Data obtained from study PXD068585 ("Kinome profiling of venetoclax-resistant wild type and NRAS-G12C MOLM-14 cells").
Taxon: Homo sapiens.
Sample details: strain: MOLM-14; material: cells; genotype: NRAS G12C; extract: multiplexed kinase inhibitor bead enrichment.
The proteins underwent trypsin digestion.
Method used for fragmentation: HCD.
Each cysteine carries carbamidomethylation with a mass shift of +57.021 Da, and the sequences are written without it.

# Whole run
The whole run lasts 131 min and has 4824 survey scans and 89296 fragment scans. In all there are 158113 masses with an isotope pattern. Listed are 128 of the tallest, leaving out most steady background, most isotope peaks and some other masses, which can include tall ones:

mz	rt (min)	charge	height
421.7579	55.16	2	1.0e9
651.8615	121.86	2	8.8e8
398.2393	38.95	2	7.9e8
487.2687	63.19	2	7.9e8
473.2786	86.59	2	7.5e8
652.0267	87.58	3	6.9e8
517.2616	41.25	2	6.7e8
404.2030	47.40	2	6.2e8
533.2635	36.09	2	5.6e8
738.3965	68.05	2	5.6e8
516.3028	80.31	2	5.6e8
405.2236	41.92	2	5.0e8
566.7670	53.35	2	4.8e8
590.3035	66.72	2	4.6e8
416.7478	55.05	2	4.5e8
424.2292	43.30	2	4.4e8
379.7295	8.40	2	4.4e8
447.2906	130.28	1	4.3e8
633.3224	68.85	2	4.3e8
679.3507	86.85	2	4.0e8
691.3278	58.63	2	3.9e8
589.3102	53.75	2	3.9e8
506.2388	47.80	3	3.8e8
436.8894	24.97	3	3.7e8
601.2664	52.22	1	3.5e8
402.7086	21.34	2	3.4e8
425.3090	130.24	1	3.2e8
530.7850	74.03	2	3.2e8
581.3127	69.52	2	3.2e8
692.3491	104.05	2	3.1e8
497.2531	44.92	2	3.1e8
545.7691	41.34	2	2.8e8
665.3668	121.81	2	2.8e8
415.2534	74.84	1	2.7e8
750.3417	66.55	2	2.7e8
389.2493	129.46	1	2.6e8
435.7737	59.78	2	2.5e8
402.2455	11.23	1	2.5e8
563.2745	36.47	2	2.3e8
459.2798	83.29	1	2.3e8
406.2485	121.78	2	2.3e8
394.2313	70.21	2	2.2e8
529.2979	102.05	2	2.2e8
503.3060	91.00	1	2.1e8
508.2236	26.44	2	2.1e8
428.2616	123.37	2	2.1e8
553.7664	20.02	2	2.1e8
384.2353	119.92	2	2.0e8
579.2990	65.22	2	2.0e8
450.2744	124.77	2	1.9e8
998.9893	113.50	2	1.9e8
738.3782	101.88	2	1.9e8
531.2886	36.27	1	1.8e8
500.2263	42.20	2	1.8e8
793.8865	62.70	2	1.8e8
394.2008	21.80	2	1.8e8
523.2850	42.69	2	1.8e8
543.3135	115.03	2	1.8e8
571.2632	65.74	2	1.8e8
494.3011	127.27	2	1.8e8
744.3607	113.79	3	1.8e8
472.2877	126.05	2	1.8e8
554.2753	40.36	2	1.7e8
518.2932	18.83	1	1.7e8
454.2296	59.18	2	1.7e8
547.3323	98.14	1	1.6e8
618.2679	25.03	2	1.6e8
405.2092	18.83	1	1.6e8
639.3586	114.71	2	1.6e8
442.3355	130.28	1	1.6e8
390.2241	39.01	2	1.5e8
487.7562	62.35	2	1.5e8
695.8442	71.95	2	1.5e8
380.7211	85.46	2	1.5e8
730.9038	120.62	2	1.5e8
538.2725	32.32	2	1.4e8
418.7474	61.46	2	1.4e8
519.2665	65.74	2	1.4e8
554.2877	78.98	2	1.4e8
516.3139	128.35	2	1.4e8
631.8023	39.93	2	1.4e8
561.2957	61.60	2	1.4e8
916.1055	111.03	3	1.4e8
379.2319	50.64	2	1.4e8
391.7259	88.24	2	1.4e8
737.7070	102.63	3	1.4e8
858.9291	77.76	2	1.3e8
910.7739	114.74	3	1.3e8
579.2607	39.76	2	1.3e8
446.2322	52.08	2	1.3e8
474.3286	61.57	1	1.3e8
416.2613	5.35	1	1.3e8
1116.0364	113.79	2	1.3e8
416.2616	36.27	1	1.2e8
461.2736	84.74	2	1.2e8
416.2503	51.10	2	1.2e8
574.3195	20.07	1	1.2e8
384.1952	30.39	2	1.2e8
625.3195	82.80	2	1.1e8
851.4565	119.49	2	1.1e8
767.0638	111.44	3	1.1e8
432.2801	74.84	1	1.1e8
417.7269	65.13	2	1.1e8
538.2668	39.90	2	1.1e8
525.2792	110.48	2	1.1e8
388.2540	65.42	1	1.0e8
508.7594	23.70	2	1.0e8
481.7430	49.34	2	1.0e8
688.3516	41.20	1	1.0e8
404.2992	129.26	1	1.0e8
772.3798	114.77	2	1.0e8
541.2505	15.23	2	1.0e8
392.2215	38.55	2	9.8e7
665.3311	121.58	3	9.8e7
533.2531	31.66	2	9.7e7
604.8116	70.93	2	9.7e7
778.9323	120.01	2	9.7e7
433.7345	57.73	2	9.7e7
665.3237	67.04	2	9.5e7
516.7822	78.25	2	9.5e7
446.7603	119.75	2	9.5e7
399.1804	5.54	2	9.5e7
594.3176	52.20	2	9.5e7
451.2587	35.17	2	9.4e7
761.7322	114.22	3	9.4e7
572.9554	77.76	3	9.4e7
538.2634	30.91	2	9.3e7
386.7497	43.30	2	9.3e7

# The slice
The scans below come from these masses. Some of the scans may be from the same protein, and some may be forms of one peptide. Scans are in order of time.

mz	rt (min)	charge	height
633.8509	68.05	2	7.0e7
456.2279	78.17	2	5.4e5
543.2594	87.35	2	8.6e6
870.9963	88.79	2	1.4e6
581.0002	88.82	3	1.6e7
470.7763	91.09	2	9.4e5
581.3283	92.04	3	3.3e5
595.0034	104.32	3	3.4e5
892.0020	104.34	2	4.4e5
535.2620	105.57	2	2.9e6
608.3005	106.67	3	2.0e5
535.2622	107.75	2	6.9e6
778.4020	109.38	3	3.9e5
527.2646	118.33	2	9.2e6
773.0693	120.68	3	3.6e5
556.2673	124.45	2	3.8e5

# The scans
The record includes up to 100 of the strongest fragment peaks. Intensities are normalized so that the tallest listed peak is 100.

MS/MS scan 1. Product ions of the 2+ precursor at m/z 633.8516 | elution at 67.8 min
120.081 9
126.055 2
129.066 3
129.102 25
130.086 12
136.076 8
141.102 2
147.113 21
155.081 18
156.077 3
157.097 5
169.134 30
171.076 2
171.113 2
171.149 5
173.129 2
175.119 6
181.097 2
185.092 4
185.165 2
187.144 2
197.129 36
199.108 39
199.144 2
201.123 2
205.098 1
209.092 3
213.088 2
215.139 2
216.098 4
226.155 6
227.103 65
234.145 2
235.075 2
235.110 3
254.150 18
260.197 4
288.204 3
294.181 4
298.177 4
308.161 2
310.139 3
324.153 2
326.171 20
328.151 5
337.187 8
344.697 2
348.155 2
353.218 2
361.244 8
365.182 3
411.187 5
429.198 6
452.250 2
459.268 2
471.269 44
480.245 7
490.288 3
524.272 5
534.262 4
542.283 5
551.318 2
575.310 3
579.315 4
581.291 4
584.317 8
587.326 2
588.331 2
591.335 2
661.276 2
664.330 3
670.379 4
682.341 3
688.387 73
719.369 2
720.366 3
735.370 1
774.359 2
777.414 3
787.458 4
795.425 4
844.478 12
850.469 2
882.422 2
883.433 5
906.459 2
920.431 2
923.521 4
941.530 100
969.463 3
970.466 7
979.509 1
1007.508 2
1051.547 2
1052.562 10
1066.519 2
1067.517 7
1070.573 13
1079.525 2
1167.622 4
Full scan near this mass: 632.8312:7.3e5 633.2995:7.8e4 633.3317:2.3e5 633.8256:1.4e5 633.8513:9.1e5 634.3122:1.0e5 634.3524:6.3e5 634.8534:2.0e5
Interpretation: VPEPGVPTETIK [99%]
From: Cyclin-dependent kinase 6 (CDK6, Q00534)
Peak annotations: 147.113 = y1, 260.197 = y2, 361.244 = y3, 490.288 = y4, 591.335 = y5, 688.387 = y6, 344.697 = y6 2+, 787.458 = y7, 844.478 = y8, 941.530 = y9, 471.269 = y9 2+, 1070.573 = y10, 1167.622 = y11, 584.317 = y11 2+, 197.129 = b2, 326.171 = b3, 480.245 = b5, 579.315 = b6, 777.414 = b8, 906.459 = b9, 1007.508 = b10, 129.102 = y1-H2O, 130.086 = y1-NH3, 670.379 = y6-H2O, 923.521 = y9-H2O, 1052.562 = y10-H2O, 575.310 = y11-H2O 2+, 308.161 = b3-H2O, 169.134 = a2, 298.177 = a3, 452.250 = a5, 551.318 = a6, 979.509 = a10, 155.081 = internal-PG, 157.097 = internal-GV, 171.113 = internal-PT-CO, 181.097 = internal-PT-H2O, 187.144 = internal-TI-CO, 199.108 = internal-PT, 209.092 = internal-PE-H2O, 215.139 = internal-TI, 227.103 = internal-PE, 254.150 = internal-PGV, 310.139 = internal-PTE-H2O, 324.153 = internal-PEP, 328.151 = internal-PTE, 429.198 = internal-PTET, 542.283 = internal-PTETI, 581.291 = internal-PGVPTE

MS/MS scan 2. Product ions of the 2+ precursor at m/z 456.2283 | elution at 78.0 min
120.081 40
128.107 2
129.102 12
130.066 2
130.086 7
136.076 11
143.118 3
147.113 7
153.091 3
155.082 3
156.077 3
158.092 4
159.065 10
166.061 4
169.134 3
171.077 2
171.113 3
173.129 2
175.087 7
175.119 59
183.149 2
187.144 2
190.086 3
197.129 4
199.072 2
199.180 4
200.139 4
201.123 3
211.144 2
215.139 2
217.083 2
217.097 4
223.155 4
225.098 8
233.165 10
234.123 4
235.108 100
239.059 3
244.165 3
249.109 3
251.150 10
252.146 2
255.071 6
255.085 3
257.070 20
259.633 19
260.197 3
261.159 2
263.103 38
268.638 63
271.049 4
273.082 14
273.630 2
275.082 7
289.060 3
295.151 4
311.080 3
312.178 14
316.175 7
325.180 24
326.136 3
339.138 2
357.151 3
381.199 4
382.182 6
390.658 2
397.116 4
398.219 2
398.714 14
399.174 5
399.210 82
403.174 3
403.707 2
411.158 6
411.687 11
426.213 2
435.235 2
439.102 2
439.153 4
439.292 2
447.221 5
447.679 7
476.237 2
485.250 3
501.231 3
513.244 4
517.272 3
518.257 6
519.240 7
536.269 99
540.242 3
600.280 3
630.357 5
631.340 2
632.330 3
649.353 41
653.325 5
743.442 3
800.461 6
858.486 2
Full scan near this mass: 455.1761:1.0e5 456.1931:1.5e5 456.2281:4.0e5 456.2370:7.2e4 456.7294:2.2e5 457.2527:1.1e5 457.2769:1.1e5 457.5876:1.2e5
Interpretation: DFLHSHR [99%]
From: Cyclin-dependent kinase 6 (CDK6, Q00534)
Peak annotations: 175.119 = y1, 312.178 = y2, 399.210 = y3, 536.269 = y4, 268.638 = y4 2+, 649.353 = y5, 325.180 = y5 2+, 398.714 = y6 2+, 263.103 = b2, 513.244 = b4, 600.280 = b5, 158.092 = y1-NH3, 295.151 = y2-NH3, 381.199 = y3-H2O, 382.182 = y3-NH3, 518.257 = y4-H2O, 519.240 = y4-NH3, 259.633 = y4-H2O 2+, 631.340 = y5-H2O, 632.330 = y5-NH3, 316.175 = y5-H2O 2+, 235.108 = a2, 485.250 = a4, 447.221 = p-H2O 2+, 223.155 = internal-LH-CO, 225.098 = internal-HS, 233.165 = internal-FL-CO, 251.150 = internal-LH, 261.159 = internal-FL, 398.219 = internal-FLH, 120.081 = F immonium

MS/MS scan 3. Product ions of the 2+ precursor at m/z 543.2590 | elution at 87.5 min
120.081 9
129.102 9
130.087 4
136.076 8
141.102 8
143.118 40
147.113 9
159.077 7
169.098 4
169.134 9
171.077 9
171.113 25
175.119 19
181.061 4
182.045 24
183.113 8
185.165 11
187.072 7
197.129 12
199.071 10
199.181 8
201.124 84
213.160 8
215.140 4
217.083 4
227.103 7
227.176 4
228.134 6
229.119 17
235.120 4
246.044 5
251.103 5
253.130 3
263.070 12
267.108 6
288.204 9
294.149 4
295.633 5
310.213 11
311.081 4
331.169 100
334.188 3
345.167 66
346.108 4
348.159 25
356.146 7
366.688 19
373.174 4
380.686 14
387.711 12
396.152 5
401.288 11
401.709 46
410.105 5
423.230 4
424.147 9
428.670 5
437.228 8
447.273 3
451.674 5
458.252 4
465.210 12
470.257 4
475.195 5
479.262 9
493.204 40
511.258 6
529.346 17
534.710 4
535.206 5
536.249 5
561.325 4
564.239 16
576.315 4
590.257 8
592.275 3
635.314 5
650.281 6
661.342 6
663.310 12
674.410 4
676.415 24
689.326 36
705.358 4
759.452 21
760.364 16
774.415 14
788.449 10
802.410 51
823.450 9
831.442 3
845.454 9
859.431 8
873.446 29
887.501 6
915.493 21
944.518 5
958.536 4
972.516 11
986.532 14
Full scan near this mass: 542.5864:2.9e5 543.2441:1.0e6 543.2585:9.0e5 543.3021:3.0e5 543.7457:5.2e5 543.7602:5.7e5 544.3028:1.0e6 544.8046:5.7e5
Interpretation: DM(ox)M(ox)FQLLR [90%]
From: Cyclin-dependent kinase 6 (CDK6, Q00534)
Peak annotations: 175.119 = y1, 288.204 = y2, 401.288 = y3, 529.346 = y4, 676.415 = y5, 823.450 = y6, 263.070 = b2, 410.105 = b3, 759.452 = y6-CH4SO, 199.071 = b2-CH4SO, 346.108 = b3-CH4SO, 511.258 = p-CH4SO 2+, 120.081 = F immonium

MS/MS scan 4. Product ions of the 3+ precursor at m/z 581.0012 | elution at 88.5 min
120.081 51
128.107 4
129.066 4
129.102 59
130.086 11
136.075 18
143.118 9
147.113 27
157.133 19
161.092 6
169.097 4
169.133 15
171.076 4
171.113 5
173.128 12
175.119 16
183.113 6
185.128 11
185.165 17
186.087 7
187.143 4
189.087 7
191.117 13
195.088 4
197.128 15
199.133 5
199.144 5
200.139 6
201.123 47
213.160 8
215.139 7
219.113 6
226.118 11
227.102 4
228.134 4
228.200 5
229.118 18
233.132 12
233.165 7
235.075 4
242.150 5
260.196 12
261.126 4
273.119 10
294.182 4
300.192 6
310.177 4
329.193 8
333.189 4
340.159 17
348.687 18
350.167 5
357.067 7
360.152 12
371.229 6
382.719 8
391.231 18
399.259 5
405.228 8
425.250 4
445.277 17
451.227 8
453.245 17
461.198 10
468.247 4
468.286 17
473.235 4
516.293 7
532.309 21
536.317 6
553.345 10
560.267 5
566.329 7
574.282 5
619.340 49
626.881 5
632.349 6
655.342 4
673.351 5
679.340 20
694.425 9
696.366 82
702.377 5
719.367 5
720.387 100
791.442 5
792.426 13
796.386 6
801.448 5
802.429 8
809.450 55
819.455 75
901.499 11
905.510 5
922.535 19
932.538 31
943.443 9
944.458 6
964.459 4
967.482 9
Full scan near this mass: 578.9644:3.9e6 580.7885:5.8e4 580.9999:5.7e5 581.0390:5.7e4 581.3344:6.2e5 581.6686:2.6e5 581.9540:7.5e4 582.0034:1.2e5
Interpretation: DLKPQNILVTSSGQIK [99%]
From: Cyclin-dependent kinase 6 (CDK6, Q00534)
Peak annotations: 147.113 = y1, 260.196 = y2, 445.277 = y4, 532.309 = y5, 619.340 = y6, 310.177 = y6 2+, 720.387 = y7, 819.455 = y8, 932.538 = y9, 229.118 = b2, 696.366 = b6, 348.687 = b6 2+, 809.450 = b7, 405.228 = b7 2+, 922.535 = b8, 129.102 = y1-H2O, 130.086 = y1-NH3, 371.229 = y3-NH3, 702.377 = y7-H2O, 801.448 = y8-H2O, 802.429 = y8-NH3, 679.340 = b6-NH3, 791.442 = b7-H2O, 792.426 = b7-NH3, 905.510 = b8-NH3, 201.123 = a2, 161.092 = internal-TS-CO, 171.076 = internal-TS-H2O, 185.165 = internal-LV-CO, 186.087 = internal-GQ, 189.087 = internal-TS, 200.139 = internal-NI-CO, 213.160 = internal-LV, 226.118 = internal-PQ, 228.134 = internal-NI, 242.150 = internal-QI, 273.119 = internal-SGQ, 340.159 = internal-PQN, 360.152 = internal-SSGQ, 453.245 = internal-PQNI, 566.329 = internal-PQNIL

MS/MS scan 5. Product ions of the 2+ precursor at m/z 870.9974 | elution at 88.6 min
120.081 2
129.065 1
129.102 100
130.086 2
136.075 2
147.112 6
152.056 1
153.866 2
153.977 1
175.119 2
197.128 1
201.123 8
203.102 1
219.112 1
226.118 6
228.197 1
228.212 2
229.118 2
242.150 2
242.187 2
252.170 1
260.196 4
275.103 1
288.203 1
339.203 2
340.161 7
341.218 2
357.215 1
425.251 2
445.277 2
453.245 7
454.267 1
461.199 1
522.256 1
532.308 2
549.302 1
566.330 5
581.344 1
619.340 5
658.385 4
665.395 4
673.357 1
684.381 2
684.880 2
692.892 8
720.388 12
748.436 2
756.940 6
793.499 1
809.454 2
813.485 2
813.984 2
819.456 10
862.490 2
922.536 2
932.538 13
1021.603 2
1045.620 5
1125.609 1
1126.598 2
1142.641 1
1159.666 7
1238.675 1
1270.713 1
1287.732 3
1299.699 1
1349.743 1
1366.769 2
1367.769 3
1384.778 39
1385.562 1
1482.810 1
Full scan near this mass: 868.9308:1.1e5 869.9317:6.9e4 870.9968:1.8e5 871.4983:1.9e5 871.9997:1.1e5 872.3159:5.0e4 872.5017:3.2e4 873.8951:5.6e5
Same neutral mass as scan 4, in a different charge state and at about the same time. The peaks in common include scan 4's y1, y2, y4, y5, y6, y7, y8 and y9.
Interpretation: DLKPQNILVTSSGQIK [99%]
From: Cyclin-dependent kinase 6 (CDK6, Q00534)
Peak annotations: 147.112 = y1, 260.196 = y2, 445.277 = y4, 532.308 = y5, 619.340 = y6, 720.388 = y7, 819.456 = y8, 932.538 = y9, 1045.620 = y10, 1159.666 = y11, 1287.732 = y12, 1384.778 = y13, 692.892 = y13 2+, 756.940 = y14 2+, 813.485 = y15 2+, 229.118 = b2, 357.215 = b3, 454.267 = b4, 809.454 = b7, 922.536 = b8, 1021.603 = b9, 129.102 = y1-H2O, 130.086 = y1-NH3, 242.187 = y2-H2O, 1142.641 = y11-NH3, 1366.769 = y13-H2O, 684.381 = y13-NH3 2+, 339.203 = b3-H2O, 201.123 = a2, 862.490 = p-NH3 2+, 226.118 = internal-PQ, 242.150 = internal-QI, 340.161 = internal-PQN, 341.218 = internal-NIL, 453.245 = internal-PQNI, 566.330 = internal-PQNIL, 665.395 = internal-PQNILV, 684.880 = y13-NH3 2+ 13C, 813.984 = y15 2+ 13C

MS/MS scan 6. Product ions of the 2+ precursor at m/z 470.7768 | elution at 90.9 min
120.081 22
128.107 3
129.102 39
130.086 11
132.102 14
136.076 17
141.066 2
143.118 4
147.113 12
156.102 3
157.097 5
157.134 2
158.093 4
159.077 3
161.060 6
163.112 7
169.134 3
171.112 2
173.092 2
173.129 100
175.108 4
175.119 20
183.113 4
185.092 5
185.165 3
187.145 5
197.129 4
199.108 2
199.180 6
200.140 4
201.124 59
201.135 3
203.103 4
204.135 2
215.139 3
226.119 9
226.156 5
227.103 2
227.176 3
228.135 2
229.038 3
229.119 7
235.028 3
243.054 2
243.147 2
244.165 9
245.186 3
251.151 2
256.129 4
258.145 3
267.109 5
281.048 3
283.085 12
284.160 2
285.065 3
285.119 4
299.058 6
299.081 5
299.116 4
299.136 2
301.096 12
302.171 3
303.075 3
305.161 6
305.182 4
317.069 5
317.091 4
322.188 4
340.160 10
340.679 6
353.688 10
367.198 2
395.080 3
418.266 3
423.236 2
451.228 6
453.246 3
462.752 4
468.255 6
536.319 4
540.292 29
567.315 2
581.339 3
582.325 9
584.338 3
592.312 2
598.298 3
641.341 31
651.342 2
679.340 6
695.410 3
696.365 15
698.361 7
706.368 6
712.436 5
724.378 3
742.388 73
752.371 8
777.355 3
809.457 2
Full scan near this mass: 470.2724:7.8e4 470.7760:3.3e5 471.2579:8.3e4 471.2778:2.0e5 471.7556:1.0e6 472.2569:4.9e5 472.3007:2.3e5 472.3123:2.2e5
Interpretation: DLKPQNLL [15%]; else DLKPQNIL [15%]; else DIKPQNLL [15%]
From: Cyclin-dependent kinase 6 (CDK6, Q00534) (or a close relative), if the peptide is right
Peak annotations for the leading candidate: 132.102 = y1, 245.186 = y2, 584.338 = y5, 712.436 = y6, 229.119 = b2, 582.325 = b5, 696.365 = b6, 809.457 = b7, 227.176 = y2-H2O, 567.315 = y5-NH3, 695.410 = y6-NH3, 679.340 = b6-NH3, 201.124 = a2

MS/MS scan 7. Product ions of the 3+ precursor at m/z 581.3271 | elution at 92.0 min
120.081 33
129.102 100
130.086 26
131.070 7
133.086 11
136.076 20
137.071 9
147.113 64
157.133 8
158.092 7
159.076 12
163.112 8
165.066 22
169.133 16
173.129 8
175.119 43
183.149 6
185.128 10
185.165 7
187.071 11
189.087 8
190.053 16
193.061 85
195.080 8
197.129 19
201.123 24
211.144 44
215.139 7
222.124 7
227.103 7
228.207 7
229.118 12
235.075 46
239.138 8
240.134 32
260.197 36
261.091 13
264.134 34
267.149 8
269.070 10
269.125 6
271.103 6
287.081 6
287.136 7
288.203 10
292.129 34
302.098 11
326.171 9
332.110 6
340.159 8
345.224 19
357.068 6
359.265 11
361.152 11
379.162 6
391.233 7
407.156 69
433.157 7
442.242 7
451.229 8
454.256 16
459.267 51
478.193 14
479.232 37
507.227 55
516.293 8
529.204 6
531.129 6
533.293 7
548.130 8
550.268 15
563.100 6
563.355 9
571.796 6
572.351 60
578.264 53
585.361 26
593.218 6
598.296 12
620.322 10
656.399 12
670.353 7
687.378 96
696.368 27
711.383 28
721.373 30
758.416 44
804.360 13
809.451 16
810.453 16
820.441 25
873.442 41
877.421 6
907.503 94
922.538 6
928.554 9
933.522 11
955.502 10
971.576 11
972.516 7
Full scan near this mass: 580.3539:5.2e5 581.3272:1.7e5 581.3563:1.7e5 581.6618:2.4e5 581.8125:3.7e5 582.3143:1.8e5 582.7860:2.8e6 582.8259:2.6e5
Relative to scan 4, the neutral mass is about 0.98 Da heavier. Recurring here: scan 4's b2, b6, b7, b8, y1 and y2. Moved by the same mass: scan 4's y5 to 533.293, y6 to 620.322, y7 to 721.373, y8 to 820.441, y9 to 933.522.
Interpretation: DLKPQNILVTSSGQ(deam)IK [85%]
From: Cyclin-dependent kinase 6 (CDK6, Q00534)
Peak annotations: 147.113 = y1, 260.197 = y2, 533.293 = y5, 267.149 = y5 2+, 620.322 = y6, 721.373 = y7, 820.441 = y8, 933.522 = y9, 229.118 = b2, 696.368 = b6, 809.451 = b7, 922.538 = b8, 129.102 = y1-H2O, 130.086 = y1-NH3, 201.123 = a2, 810.453 = b7 13C

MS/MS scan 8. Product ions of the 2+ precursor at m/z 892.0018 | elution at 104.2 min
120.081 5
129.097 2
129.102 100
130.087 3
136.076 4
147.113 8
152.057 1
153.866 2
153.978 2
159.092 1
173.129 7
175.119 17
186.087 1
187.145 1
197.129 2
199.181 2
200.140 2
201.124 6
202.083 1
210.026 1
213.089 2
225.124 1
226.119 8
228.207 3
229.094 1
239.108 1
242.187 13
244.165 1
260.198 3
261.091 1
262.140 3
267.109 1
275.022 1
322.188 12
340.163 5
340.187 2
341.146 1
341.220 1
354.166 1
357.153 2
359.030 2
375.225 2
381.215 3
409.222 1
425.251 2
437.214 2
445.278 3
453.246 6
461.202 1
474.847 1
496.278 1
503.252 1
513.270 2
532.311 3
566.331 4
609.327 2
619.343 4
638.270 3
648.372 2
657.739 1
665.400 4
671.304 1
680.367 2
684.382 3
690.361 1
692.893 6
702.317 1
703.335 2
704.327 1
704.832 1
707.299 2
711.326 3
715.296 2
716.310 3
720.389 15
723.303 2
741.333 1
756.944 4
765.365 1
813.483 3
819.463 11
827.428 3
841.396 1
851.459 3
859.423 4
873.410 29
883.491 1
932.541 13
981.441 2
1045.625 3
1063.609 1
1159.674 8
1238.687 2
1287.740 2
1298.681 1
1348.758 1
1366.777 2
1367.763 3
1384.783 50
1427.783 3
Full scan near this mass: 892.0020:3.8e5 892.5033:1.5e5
Against scan 4, the neutral mass is about 42.01 Da heavier. Recurring here: scan 4's y1, y2, y4, y5, y6, y7, y8 and y9. Moved by the same mass: scan 4's b7 to 851.459.
Interpretation: (ac)-DLKPQNILVTSSGQIK [90%]
From: Cyclin-dependent kinase 6 (CDK6, Q00534)
Peak annotations: 147.113 = y1, 260.198 = y2, 445.278 = y4, 532.311 = y5, 619.343 = y6, 720.389 = y7, 819.463 = y8, 932.541 = y9, 1045.625 = y10, 1159.674 = y11, 1287.740 = y12, 1384.783 = y13, 692.893 = y13 2+, 756.944 = y14 2+, 813.483 = y15 2+, 496.278 = b4, 851.459 = b7, 1063.609 = b9, 129.102 = y1-H2O, 130.087 = y1-NH3, 242.187 = y2-H2O, 1366.777 = y13-H2O, 1367.763 = y13-NH3, 684.382 = y13-NH3 2+, 381.215 = b3-H2O, 883.491 = p-NH3 2+, 340.163 = internal-PQN, 341.220 = internal-NIL, 453.246 = internal-PQNI, 566.331 = internal-PQNIL, 665.400 = internal-PQNILV

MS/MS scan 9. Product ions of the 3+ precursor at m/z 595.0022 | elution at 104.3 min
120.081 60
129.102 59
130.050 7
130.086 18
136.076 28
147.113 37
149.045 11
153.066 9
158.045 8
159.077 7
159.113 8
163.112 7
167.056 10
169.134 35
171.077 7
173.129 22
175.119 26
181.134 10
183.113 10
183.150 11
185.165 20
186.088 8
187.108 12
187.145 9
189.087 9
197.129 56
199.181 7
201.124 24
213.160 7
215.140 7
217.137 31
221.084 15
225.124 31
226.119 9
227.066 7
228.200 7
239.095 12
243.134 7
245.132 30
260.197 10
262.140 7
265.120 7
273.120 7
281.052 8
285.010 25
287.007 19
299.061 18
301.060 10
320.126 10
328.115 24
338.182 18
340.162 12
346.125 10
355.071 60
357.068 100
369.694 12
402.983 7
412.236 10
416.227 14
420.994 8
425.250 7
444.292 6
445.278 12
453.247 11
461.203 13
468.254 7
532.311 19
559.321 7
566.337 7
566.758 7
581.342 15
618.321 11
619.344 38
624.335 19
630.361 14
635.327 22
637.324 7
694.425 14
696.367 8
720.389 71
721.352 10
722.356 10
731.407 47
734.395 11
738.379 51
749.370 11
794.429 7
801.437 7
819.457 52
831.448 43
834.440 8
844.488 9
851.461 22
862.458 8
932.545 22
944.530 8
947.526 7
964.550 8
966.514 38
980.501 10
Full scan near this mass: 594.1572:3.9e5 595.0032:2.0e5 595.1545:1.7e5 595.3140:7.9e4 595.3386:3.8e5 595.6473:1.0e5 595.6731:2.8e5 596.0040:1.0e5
Same neutral mass as scan 8, in a different charge state and at about the same time. The peaks in common include scan 8's y1, y2, y4, y5, y6, y7, y8 and y9.
Interpretation: (ac)-DLKPQNILVTSSGQIK [80%]
From: Cyclin-dependent kinase 6 (CDK6, Q00534), if the peptide is right
Peak annotations: 147.113 = y1, 260.197 = y2, 445.278 = y4, 532.311 = y5, 619.344 = y6, 720.389 = y7, 819.457 = y8, 932.545 = y9, 158.045 = b1, 624.335 = b5, 738.379 = b6, 369.694 = b6 2+, 851.461 = b7, 964.550 = b8, 129.102 = y1-H2O, 130.086 = y1-NH3, 721.352 = b6-NH3, 834.440 = b7-NH3, 947.526 = b8-NH3, 130.050 = a1, 243.134 = a2, 273.120 = internal-SGQ, 340.162 = internal-PQN, 453.247 = internal-PQNI, 468.254 = internal-KPQN

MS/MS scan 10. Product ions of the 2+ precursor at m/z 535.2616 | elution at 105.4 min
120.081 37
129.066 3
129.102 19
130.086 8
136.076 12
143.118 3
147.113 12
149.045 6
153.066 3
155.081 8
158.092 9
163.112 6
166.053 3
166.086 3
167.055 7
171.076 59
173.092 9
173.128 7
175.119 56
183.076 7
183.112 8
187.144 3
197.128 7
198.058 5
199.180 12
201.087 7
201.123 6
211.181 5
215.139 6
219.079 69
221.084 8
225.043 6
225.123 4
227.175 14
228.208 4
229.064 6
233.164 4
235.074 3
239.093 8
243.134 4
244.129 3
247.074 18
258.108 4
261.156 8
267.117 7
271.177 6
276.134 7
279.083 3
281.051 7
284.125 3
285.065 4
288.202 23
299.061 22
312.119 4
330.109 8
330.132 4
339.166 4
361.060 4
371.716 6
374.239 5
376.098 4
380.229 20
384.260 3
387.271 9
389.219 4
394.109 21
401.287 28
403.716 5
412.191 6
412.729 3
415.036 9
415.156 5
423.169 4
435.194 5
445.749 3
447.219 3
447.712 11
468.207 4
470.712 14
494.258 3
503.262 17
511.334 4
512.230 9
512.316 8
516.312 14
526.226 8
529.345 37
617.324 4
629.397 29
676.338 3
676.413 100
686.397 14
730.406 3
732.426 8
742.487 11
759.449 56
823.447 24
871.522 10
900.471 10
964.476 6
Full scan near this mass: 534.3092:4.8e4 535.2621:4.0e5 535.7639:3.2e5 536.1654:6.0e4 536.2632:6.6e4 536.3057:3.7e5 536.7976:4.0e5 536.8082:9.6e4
Relative to scan 3, the neutral mass is about 15.99 Da lighter. The peaks in common include scan 3's y1, y2, y3, y4, y5 and y6. Moved by the same mass: that scan's b2 to 247.074, b3 to 394.109.
Interpretation: DMM(ox)FQLLR [99%]
From: Cyclin-dependent kinase 6 (CDK6, Q00534)
Peak annotations: 175.119 = y1, 288.202 = y2, 401.287 = y3, 529.345 = y4, 676.413 = y5, 823.447 = y6, 247.074 = b2, 394.109 = b3, 158.092 = y1-NH3, 271.177 = y2-NH3, 384.260 = y3-NH3, 511.334 = y4-H2O, 512.316 = y4-NH3, 759.449 = y6-CH4SO, 403.716 = y6-NH3 2+, 229.064 = b2-H2O, 330.109 = b3-CH4SO, 376.098 = b3-H2O, 219.079 = a2, 503.262 = p-CH4SO 2+, 389.219 = internal-FQL, 423.169 = internal-M(ox)FQ, 120.081 = F immonium

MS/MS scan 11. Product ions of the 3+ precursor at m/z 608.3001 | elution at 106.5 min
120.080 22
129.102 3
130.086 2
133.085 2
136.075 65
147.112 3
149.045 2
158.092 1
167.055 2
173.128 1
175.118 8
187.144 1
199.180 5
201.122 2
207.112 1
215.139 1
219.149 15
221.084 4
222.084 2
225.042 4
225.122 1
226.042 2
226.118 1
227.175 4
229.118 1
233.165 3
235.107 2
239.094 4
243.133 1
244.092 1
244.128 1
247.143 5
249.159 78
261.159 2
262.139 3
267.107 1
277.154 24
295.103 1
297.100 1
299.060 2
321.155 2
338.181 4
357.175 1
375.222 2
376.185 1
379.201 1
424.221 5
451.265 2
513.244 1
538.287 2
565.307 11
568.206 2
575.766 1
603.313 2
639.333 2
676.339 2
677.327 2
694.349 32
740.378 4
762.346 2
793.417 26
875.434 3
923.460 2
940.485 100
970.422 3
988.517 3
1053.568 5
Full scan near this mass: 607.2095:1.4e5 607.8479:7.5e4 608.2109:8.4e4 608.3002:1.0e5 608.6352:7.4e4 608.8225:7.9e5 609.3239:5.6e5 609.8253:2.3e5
Interpretation: VFEHVDQDLTTYLDK [99%]
From: Cyclin-dependent kinase 6 (CDK6, Q00534)
Peak annotations: 147.112 = y1, 262.139 = y2, 375.222 = y3, 538.287 = y4, 639.333 = y5, 740.378 = y6, 247.143 = b2, 376.185 = b3, 513.244 = b4, 970.422 = b8, 129.102 = y1-H2O, 130.086 = y1-NH3, 244.128 = y2-H2O, 219.149 = a2, 357.175 = internal-QDL, 120.080 = F immonium, 136.075 = Y immonium

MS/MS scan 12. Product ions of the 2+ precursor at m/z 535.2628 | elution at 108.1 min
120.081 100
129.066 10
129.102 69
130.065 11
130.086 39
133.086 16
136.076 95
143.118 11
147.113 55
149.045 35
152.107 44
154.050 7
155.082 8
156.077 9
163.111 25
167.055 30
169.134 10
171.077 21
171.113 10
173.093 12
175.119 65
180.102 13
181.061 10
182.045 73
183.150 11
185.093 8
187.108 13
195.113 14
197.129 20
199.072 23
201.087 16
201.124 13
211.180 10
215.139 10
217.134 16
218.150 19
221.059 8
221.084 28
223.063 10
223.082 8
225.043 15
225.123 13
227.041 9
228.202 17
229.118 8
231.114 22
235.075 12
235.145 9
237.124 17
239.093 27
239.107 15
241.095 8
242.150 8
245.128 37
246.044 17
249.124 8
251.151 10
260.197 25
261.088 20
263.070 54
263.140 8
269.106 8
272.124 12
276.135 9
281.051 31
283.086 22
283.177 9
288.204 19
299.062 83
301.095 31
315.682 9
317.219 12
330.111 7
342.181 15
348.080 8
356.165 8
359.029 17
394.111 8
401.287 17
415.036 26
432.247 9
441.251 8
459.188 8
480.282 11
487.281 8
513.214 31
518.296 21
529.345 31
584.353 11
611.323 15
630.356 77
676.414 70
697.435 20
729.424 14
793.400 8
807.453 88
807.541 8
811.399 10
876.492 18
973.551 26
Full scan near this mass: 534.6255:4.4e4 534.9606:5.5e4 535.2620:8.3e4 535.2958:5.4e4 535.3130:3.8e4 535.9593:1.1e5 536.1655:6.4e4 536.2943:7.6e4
The same precursor as scan 10, but 3 min later. A modification may sit on another residue here, which would move the fragments between the two sites. The peaks in common include scan 10's b3, y1, y2, y3, y4 and y5.
Interpretation: DM(ox)MFQLLR [99%]
From: Cyclin-dependent kinase 6 (CDK6, Q00534)
Peak annotations: 175.119 = y1, 288.204 = y2, 401.287 = y3, 529.345 = y4, 676.414 = y5, 807.453 = y6, 263.070 = b2, 394.111 = b3, 199.072 = b2-CH4SO, 330.111 = b3-CH4SO, 235.075 = a2, 120.081 = F immonium

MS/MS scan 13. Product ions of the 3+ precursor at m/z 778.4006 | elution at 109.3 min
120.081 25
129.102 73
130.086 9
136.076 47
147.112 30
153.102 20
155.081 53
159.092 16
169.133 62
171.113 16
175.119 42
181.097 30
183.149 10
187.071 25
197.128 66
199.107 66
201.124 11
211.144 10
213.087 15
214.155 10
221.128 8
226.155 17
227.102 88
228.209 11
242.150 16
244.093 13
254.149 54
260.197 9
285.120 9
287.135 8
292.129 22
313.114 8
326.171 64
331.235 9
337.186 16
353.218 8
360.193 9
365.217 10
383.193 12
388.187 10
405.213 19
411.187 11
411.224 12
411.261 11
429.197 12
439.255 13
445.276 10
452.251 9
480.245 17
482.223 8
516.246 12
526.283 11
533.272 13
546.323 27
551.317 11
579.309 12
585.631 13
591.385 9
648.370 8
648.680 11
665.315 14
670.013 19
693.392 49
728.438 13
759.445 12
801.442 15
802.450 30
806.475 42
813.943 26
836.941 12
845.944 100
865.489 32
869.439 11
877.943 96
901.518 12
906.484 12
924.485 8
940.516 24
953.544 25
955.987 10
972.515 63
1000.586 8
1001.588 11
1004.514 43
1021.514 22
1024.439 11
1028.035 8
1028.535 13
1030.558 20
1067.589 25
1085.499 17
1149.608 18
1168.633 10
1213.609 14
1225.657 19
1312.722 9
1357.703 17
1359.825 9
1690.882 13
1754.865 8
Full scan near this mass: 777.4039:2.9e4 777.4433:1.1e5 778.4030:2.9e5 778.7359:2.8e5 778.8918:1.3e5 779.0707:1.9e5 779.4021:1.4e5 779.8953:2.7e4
Relative to scan 1, the neutral mass is about 1066.49 Da heavier. The peaks in common include that scan's b2, b3, b5 and b6. Shifted by that mass, divided by the ion's charge: that scan's y1 to 1213.609 (y9 here), y6 to 1754.865 (y14 here), y6 2+ to 877.943 (y14 2+ here), y9 2+ to 1004.514 (y17 2+ here).
Interpretation: VPEPGVPTETIKDM(ox)M(ox)FQLLR [90%]
From: Cyclin-dependent kinase 6 (CDK6, Q00534)
Peak annotations: 175.119 = y1, 1213.609 = y9, 1754.865 = y14, 877.943 = y14 2+, 955.987 = y16 2+, 1004.514 = y17 2+, 670.013 = y17 3+, 197.128 = b2, 326.171 = b3, 480.245 = b5, 579.309 = b6, 759.445 = y6-CH4SO, 906.484 = y7-CH4SO, 1021.514 = y8-CH4SO, 1149.608 = y9-CH4SO, 1690.882 = y14-CH4SO, 845.944 = y14-CH4SO 2+, 972.515 = y17-CH4SO 2+, 405.213 = b4-H2O, 169.133 = a2, 452.251 = a5, 551.317 = a6, 254.149 = internal-PGV, 383.193 = internal-EPGV, 429.197 = internal-PTET, 120.081 = F immonium

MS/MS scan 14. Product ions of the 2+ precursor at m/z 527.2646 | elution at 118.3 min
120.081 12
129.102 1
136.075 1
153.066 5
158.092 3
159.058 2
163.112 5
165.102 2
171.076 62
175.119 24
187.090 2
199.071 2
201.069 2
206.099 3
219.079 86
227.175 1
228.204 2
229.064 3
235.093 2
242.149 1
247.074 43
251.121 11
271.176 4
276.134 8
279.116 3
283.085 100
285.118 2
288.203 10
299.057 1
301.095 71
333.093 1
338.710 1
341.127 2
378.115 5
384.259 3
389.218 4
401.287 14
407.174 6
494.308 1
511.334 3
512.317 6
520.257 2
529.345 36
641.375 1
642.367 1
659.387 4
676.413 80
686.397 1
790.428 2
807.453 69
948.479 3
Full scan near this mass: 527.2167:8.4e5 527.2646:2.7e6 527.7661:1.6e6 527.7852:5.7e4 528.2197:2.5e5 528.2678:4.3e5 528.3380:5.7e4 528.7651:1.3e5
Compared with scan 10, the neutral mass is about 15.99 Da lighter. Shared peaks include scan 10's b2, y1, y2, y3, y4 and y5. Moved by the same mass: that scan's b3 to 378.115, y6 to 807.453.
Interpretation: DMMFQLLR [99%]
From: Cyclin-dependent kinase 6 (CDK6, Q00534)
Peak annotations: 175.119 = y1, 288.203 = y2, 401.287 = y3, 529.345 = y4, 676.413 = y5, 338.710 = y5 2+, 807.453 = y6, 247.074 = b2, 378.115 = b3, 158.092 = y1-NH3, 271.176 = y2-NH3, 384.259 = y3-NH3, 511.334 = y4-H2O, 512.317 = y4-NH3, 659.387 = y5-NH3, 790.428 = y6-NH3, 229.064 = b2-H2O, 219.079 = a2, 227.175 = internal-LL, 242.149 = internal-QL, 251.121 = internal-MF-CO, 276.134 = internal-FQ, 279.116 = internal-MF, 389.218 = internal-FQL, 407.174 = internal-MFQ, 520.257 = internal-MFQL, 120.081 = F immonium

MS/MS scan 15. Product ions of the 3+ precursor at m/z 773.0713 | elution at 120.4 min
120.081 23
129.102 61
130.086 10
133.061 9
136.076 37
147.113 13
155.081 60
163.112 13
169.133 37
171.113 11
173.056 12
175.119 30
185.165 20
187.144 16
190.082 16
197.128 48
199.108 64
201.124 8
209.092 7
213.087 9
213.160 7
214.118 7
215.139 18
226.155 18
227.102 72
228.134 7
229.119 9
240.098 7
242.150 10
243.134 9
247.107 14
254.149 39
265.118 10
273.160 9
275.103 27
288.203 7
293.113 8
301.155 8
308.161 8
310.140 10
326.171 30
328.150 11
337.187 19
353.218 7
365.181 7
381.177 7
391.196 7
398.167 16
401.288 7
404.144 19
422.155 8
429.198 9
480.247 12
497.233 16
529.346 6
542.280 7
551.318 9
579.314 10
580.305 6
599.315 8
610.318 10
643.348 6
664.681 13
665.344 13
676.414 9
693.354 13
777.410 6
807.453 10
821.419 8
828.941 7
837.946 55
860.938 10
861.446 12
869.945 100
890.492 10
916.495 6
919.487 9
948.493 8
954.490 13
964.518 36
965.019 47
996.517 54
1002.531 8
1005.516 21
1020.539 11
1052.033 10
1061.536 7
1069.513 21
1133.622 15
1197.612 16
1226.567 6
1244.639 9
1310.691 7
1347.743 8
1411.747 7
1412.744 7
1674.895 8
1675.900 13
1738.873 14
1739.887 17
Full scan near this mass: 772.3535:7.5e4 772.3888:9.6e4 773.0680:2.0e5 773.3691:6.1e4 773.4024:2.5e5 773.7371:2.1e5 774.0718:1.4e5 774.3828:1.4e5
Against scan 13, this peptide measures about 15.99 Da lighter. Shared peaks include that scan's b2, b3, b5, b6 and y1. Moved by the same mass, divided by the ion's charge: that scan's y9 to 1197.612, y14 to 1738.873, y14 2+ to 869.945, y17 2+ to 996.517, y17 3+ to 664.681.
Interpretation: VPEPGVPTETIKDM(ox)MFQLLR [90%]; else VPEPGVPTETIKDMM(ox)FQLLR [5%]
From: Cyclin-dependent kinase 6 (CDK6, Q00534)
Peak annotations for the leading candidate: 175.119 = y1, 288.203 = y2, 401.288 = y3, 529.346 = y4, 676.414 = y5, 807.453 = y6, 954.490 = y7, 1069.513 = y8, 1197.612 = y9, 599.315 = y9 2+, 1310.691 = y10, 1411.747 = y11, 821.419 = y13 2+, 1738.873 = y14, 869.945 = y14 2+, 919.487 = y15 2+, 996.517 = y17 2+, 664.681 = y17 3+, 197.128 = b2, 326.171 = b3, 480.247 = b5, 579.314 = b6, 777.410 = b8, 890.492 = y7-CH4SO, 1005.516 = y8-CH4SO, 1347.743 = y11-CH4SO, 1674.895 = y14-CH4SO, 837.946 = y14-CH4SO 2+, 860.938 = y14-H2O 2+, 964.518 = y17-CH4SO 2+, 1052.033 = y18-H2O 2+, 308.161 = b3-H2O, 169.133 = a2, 551.318 = a6, 254.149 = internal-PGV, 310.140 = internal-PTE-H2O, 328.150 = internal-PTE, 381.177 = internal-PEPG, 429.198 = internal-PTET, 542.280 = internal-PTETI, 120.081 = F immonium, 861.446 = y14-H2O 2+ 13C, 965.019 = y17-CH4SO 2+ 13C, 1412.744 = y11 13C, 1675.900 = y14-CH4SO 13C, 1739.887 = y14 13C

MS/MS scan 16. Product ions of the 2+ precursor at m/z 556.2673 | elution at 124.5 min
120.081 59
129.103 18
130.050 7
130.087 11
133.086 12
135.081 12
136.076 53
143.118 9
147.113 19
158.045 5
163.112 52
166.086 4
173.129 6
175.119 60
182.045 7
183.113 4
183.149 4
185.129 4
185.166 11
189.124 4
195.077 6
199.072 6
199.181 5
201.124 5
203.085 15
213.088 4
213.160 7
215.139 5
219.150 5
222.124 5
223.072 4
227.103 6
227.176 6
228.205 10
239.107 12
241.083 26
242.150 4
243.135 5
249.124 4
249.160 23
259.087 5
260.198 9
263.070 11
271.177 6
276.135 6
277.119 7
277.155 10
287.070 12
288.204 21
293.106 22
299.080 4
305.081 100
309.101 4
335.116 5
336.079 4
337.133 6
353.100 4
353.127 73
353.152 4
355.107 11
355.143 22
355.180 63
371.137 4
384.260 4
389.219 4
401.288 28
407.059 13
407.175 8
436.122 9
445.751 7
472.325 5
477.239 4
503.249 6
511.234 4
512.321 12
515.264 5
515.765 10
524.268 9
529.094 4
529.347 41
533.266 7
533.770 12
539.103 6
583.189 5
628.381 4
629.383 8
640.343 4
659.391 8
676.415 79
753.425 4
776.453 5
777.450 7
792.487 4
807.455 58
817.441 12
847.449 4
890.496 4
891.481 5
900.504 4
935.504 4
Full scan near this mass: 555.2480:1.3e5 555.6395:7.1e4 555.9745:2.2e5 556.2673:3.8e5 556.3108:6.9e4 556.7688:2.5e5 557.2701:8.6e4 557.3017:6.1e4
Compared with scan 3, this peptide measures about 26.02 Da heavier. Shared peaks include that scan's y1, y2, y3, y4 and y5. Shifted by that mass: scan 3's b3 to 436.122.
Interpretation: (ac)-DM(ox)MFQLLR [90%]
From: Cyclin-dependent kinase 6 (CDK6, Q00534)
Peak annotations: 175.119 = y1, 288.204 = y2, 401.288 = y3, 529.347 = y4, 676.415 = y5, 807.455 = y6, 158.045 = b1, 305.081 = b2, 436.122 = b3, 583.189 = b4, 271.177 = y2-NH3, 384.260 = y3-NH3, 512.321 = y4-NH3, 659.391 = y5-NH3, 890.496 = y7-CH4SO, 241.083 = b2-CH4SO, 287.070 = b2-H2O, 130.050 = a1, 524.268 = p-CH4SO 2+, 389.219 = internal-FQL, 407.175 = internal-MFQ, 120.081 = F immonium

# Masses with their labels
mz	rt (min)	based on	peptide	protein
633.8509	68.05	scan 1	VPEPGVPTETIK	CDK6
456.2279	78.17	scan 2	DFLHSHR	CDK6
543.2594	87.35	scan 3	DM(ox)M(ox)FQLLR	CDK6
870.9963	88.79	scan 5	DLKPQNILVTSSGQIK	CDK6
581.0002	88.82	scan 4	DLKPQNILVTSSGQIK	CDK6
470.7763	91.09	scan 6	DLKPQNLL (only a guess)	CDK6 (or a close relative), if the peptide is right
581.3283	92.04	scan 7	DLKPQNILVTSSGQ(deam)IK	CDK6
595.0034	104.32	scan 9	(ac)-DLKPQNILVTSSGQIK (uncertain)	CDK6, if the peptide is right
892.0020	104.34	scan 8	(ac)-DLKPQNILVTSSGQIK	CDK6
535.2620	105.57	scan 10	DMM(ox)FQLLR	CDK6
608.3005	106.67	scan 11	VFEHVDQDLTTYLDK	CDK6
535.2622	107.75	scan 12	DM(ox)MFQLLR	CDK6
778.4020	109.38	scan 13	VPEPGVPTETIKDM(ox)M(ox)FQLLR	CDK6
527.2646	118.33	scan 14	DMMFQLLR	CDK6
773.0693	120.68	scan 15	VPEPGVPTETIKDM(ox)MFQLLR (site uncertain)	CDK6
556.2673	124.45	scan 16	(ac)-DM(ox)MFQLLR	CDK6

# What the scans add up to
- Scans 1, 2, 3, 4, 5, 7, 8, 10, 11, 12, 13, 14, 15 and 16: 6 peptides of Cyclin-dependent kinase 6 (CDK6, Q00534). These scans cover residues 97-131, 134-140 and 145-160 of its 326 residues. Scans 6 and 9 may belong here too.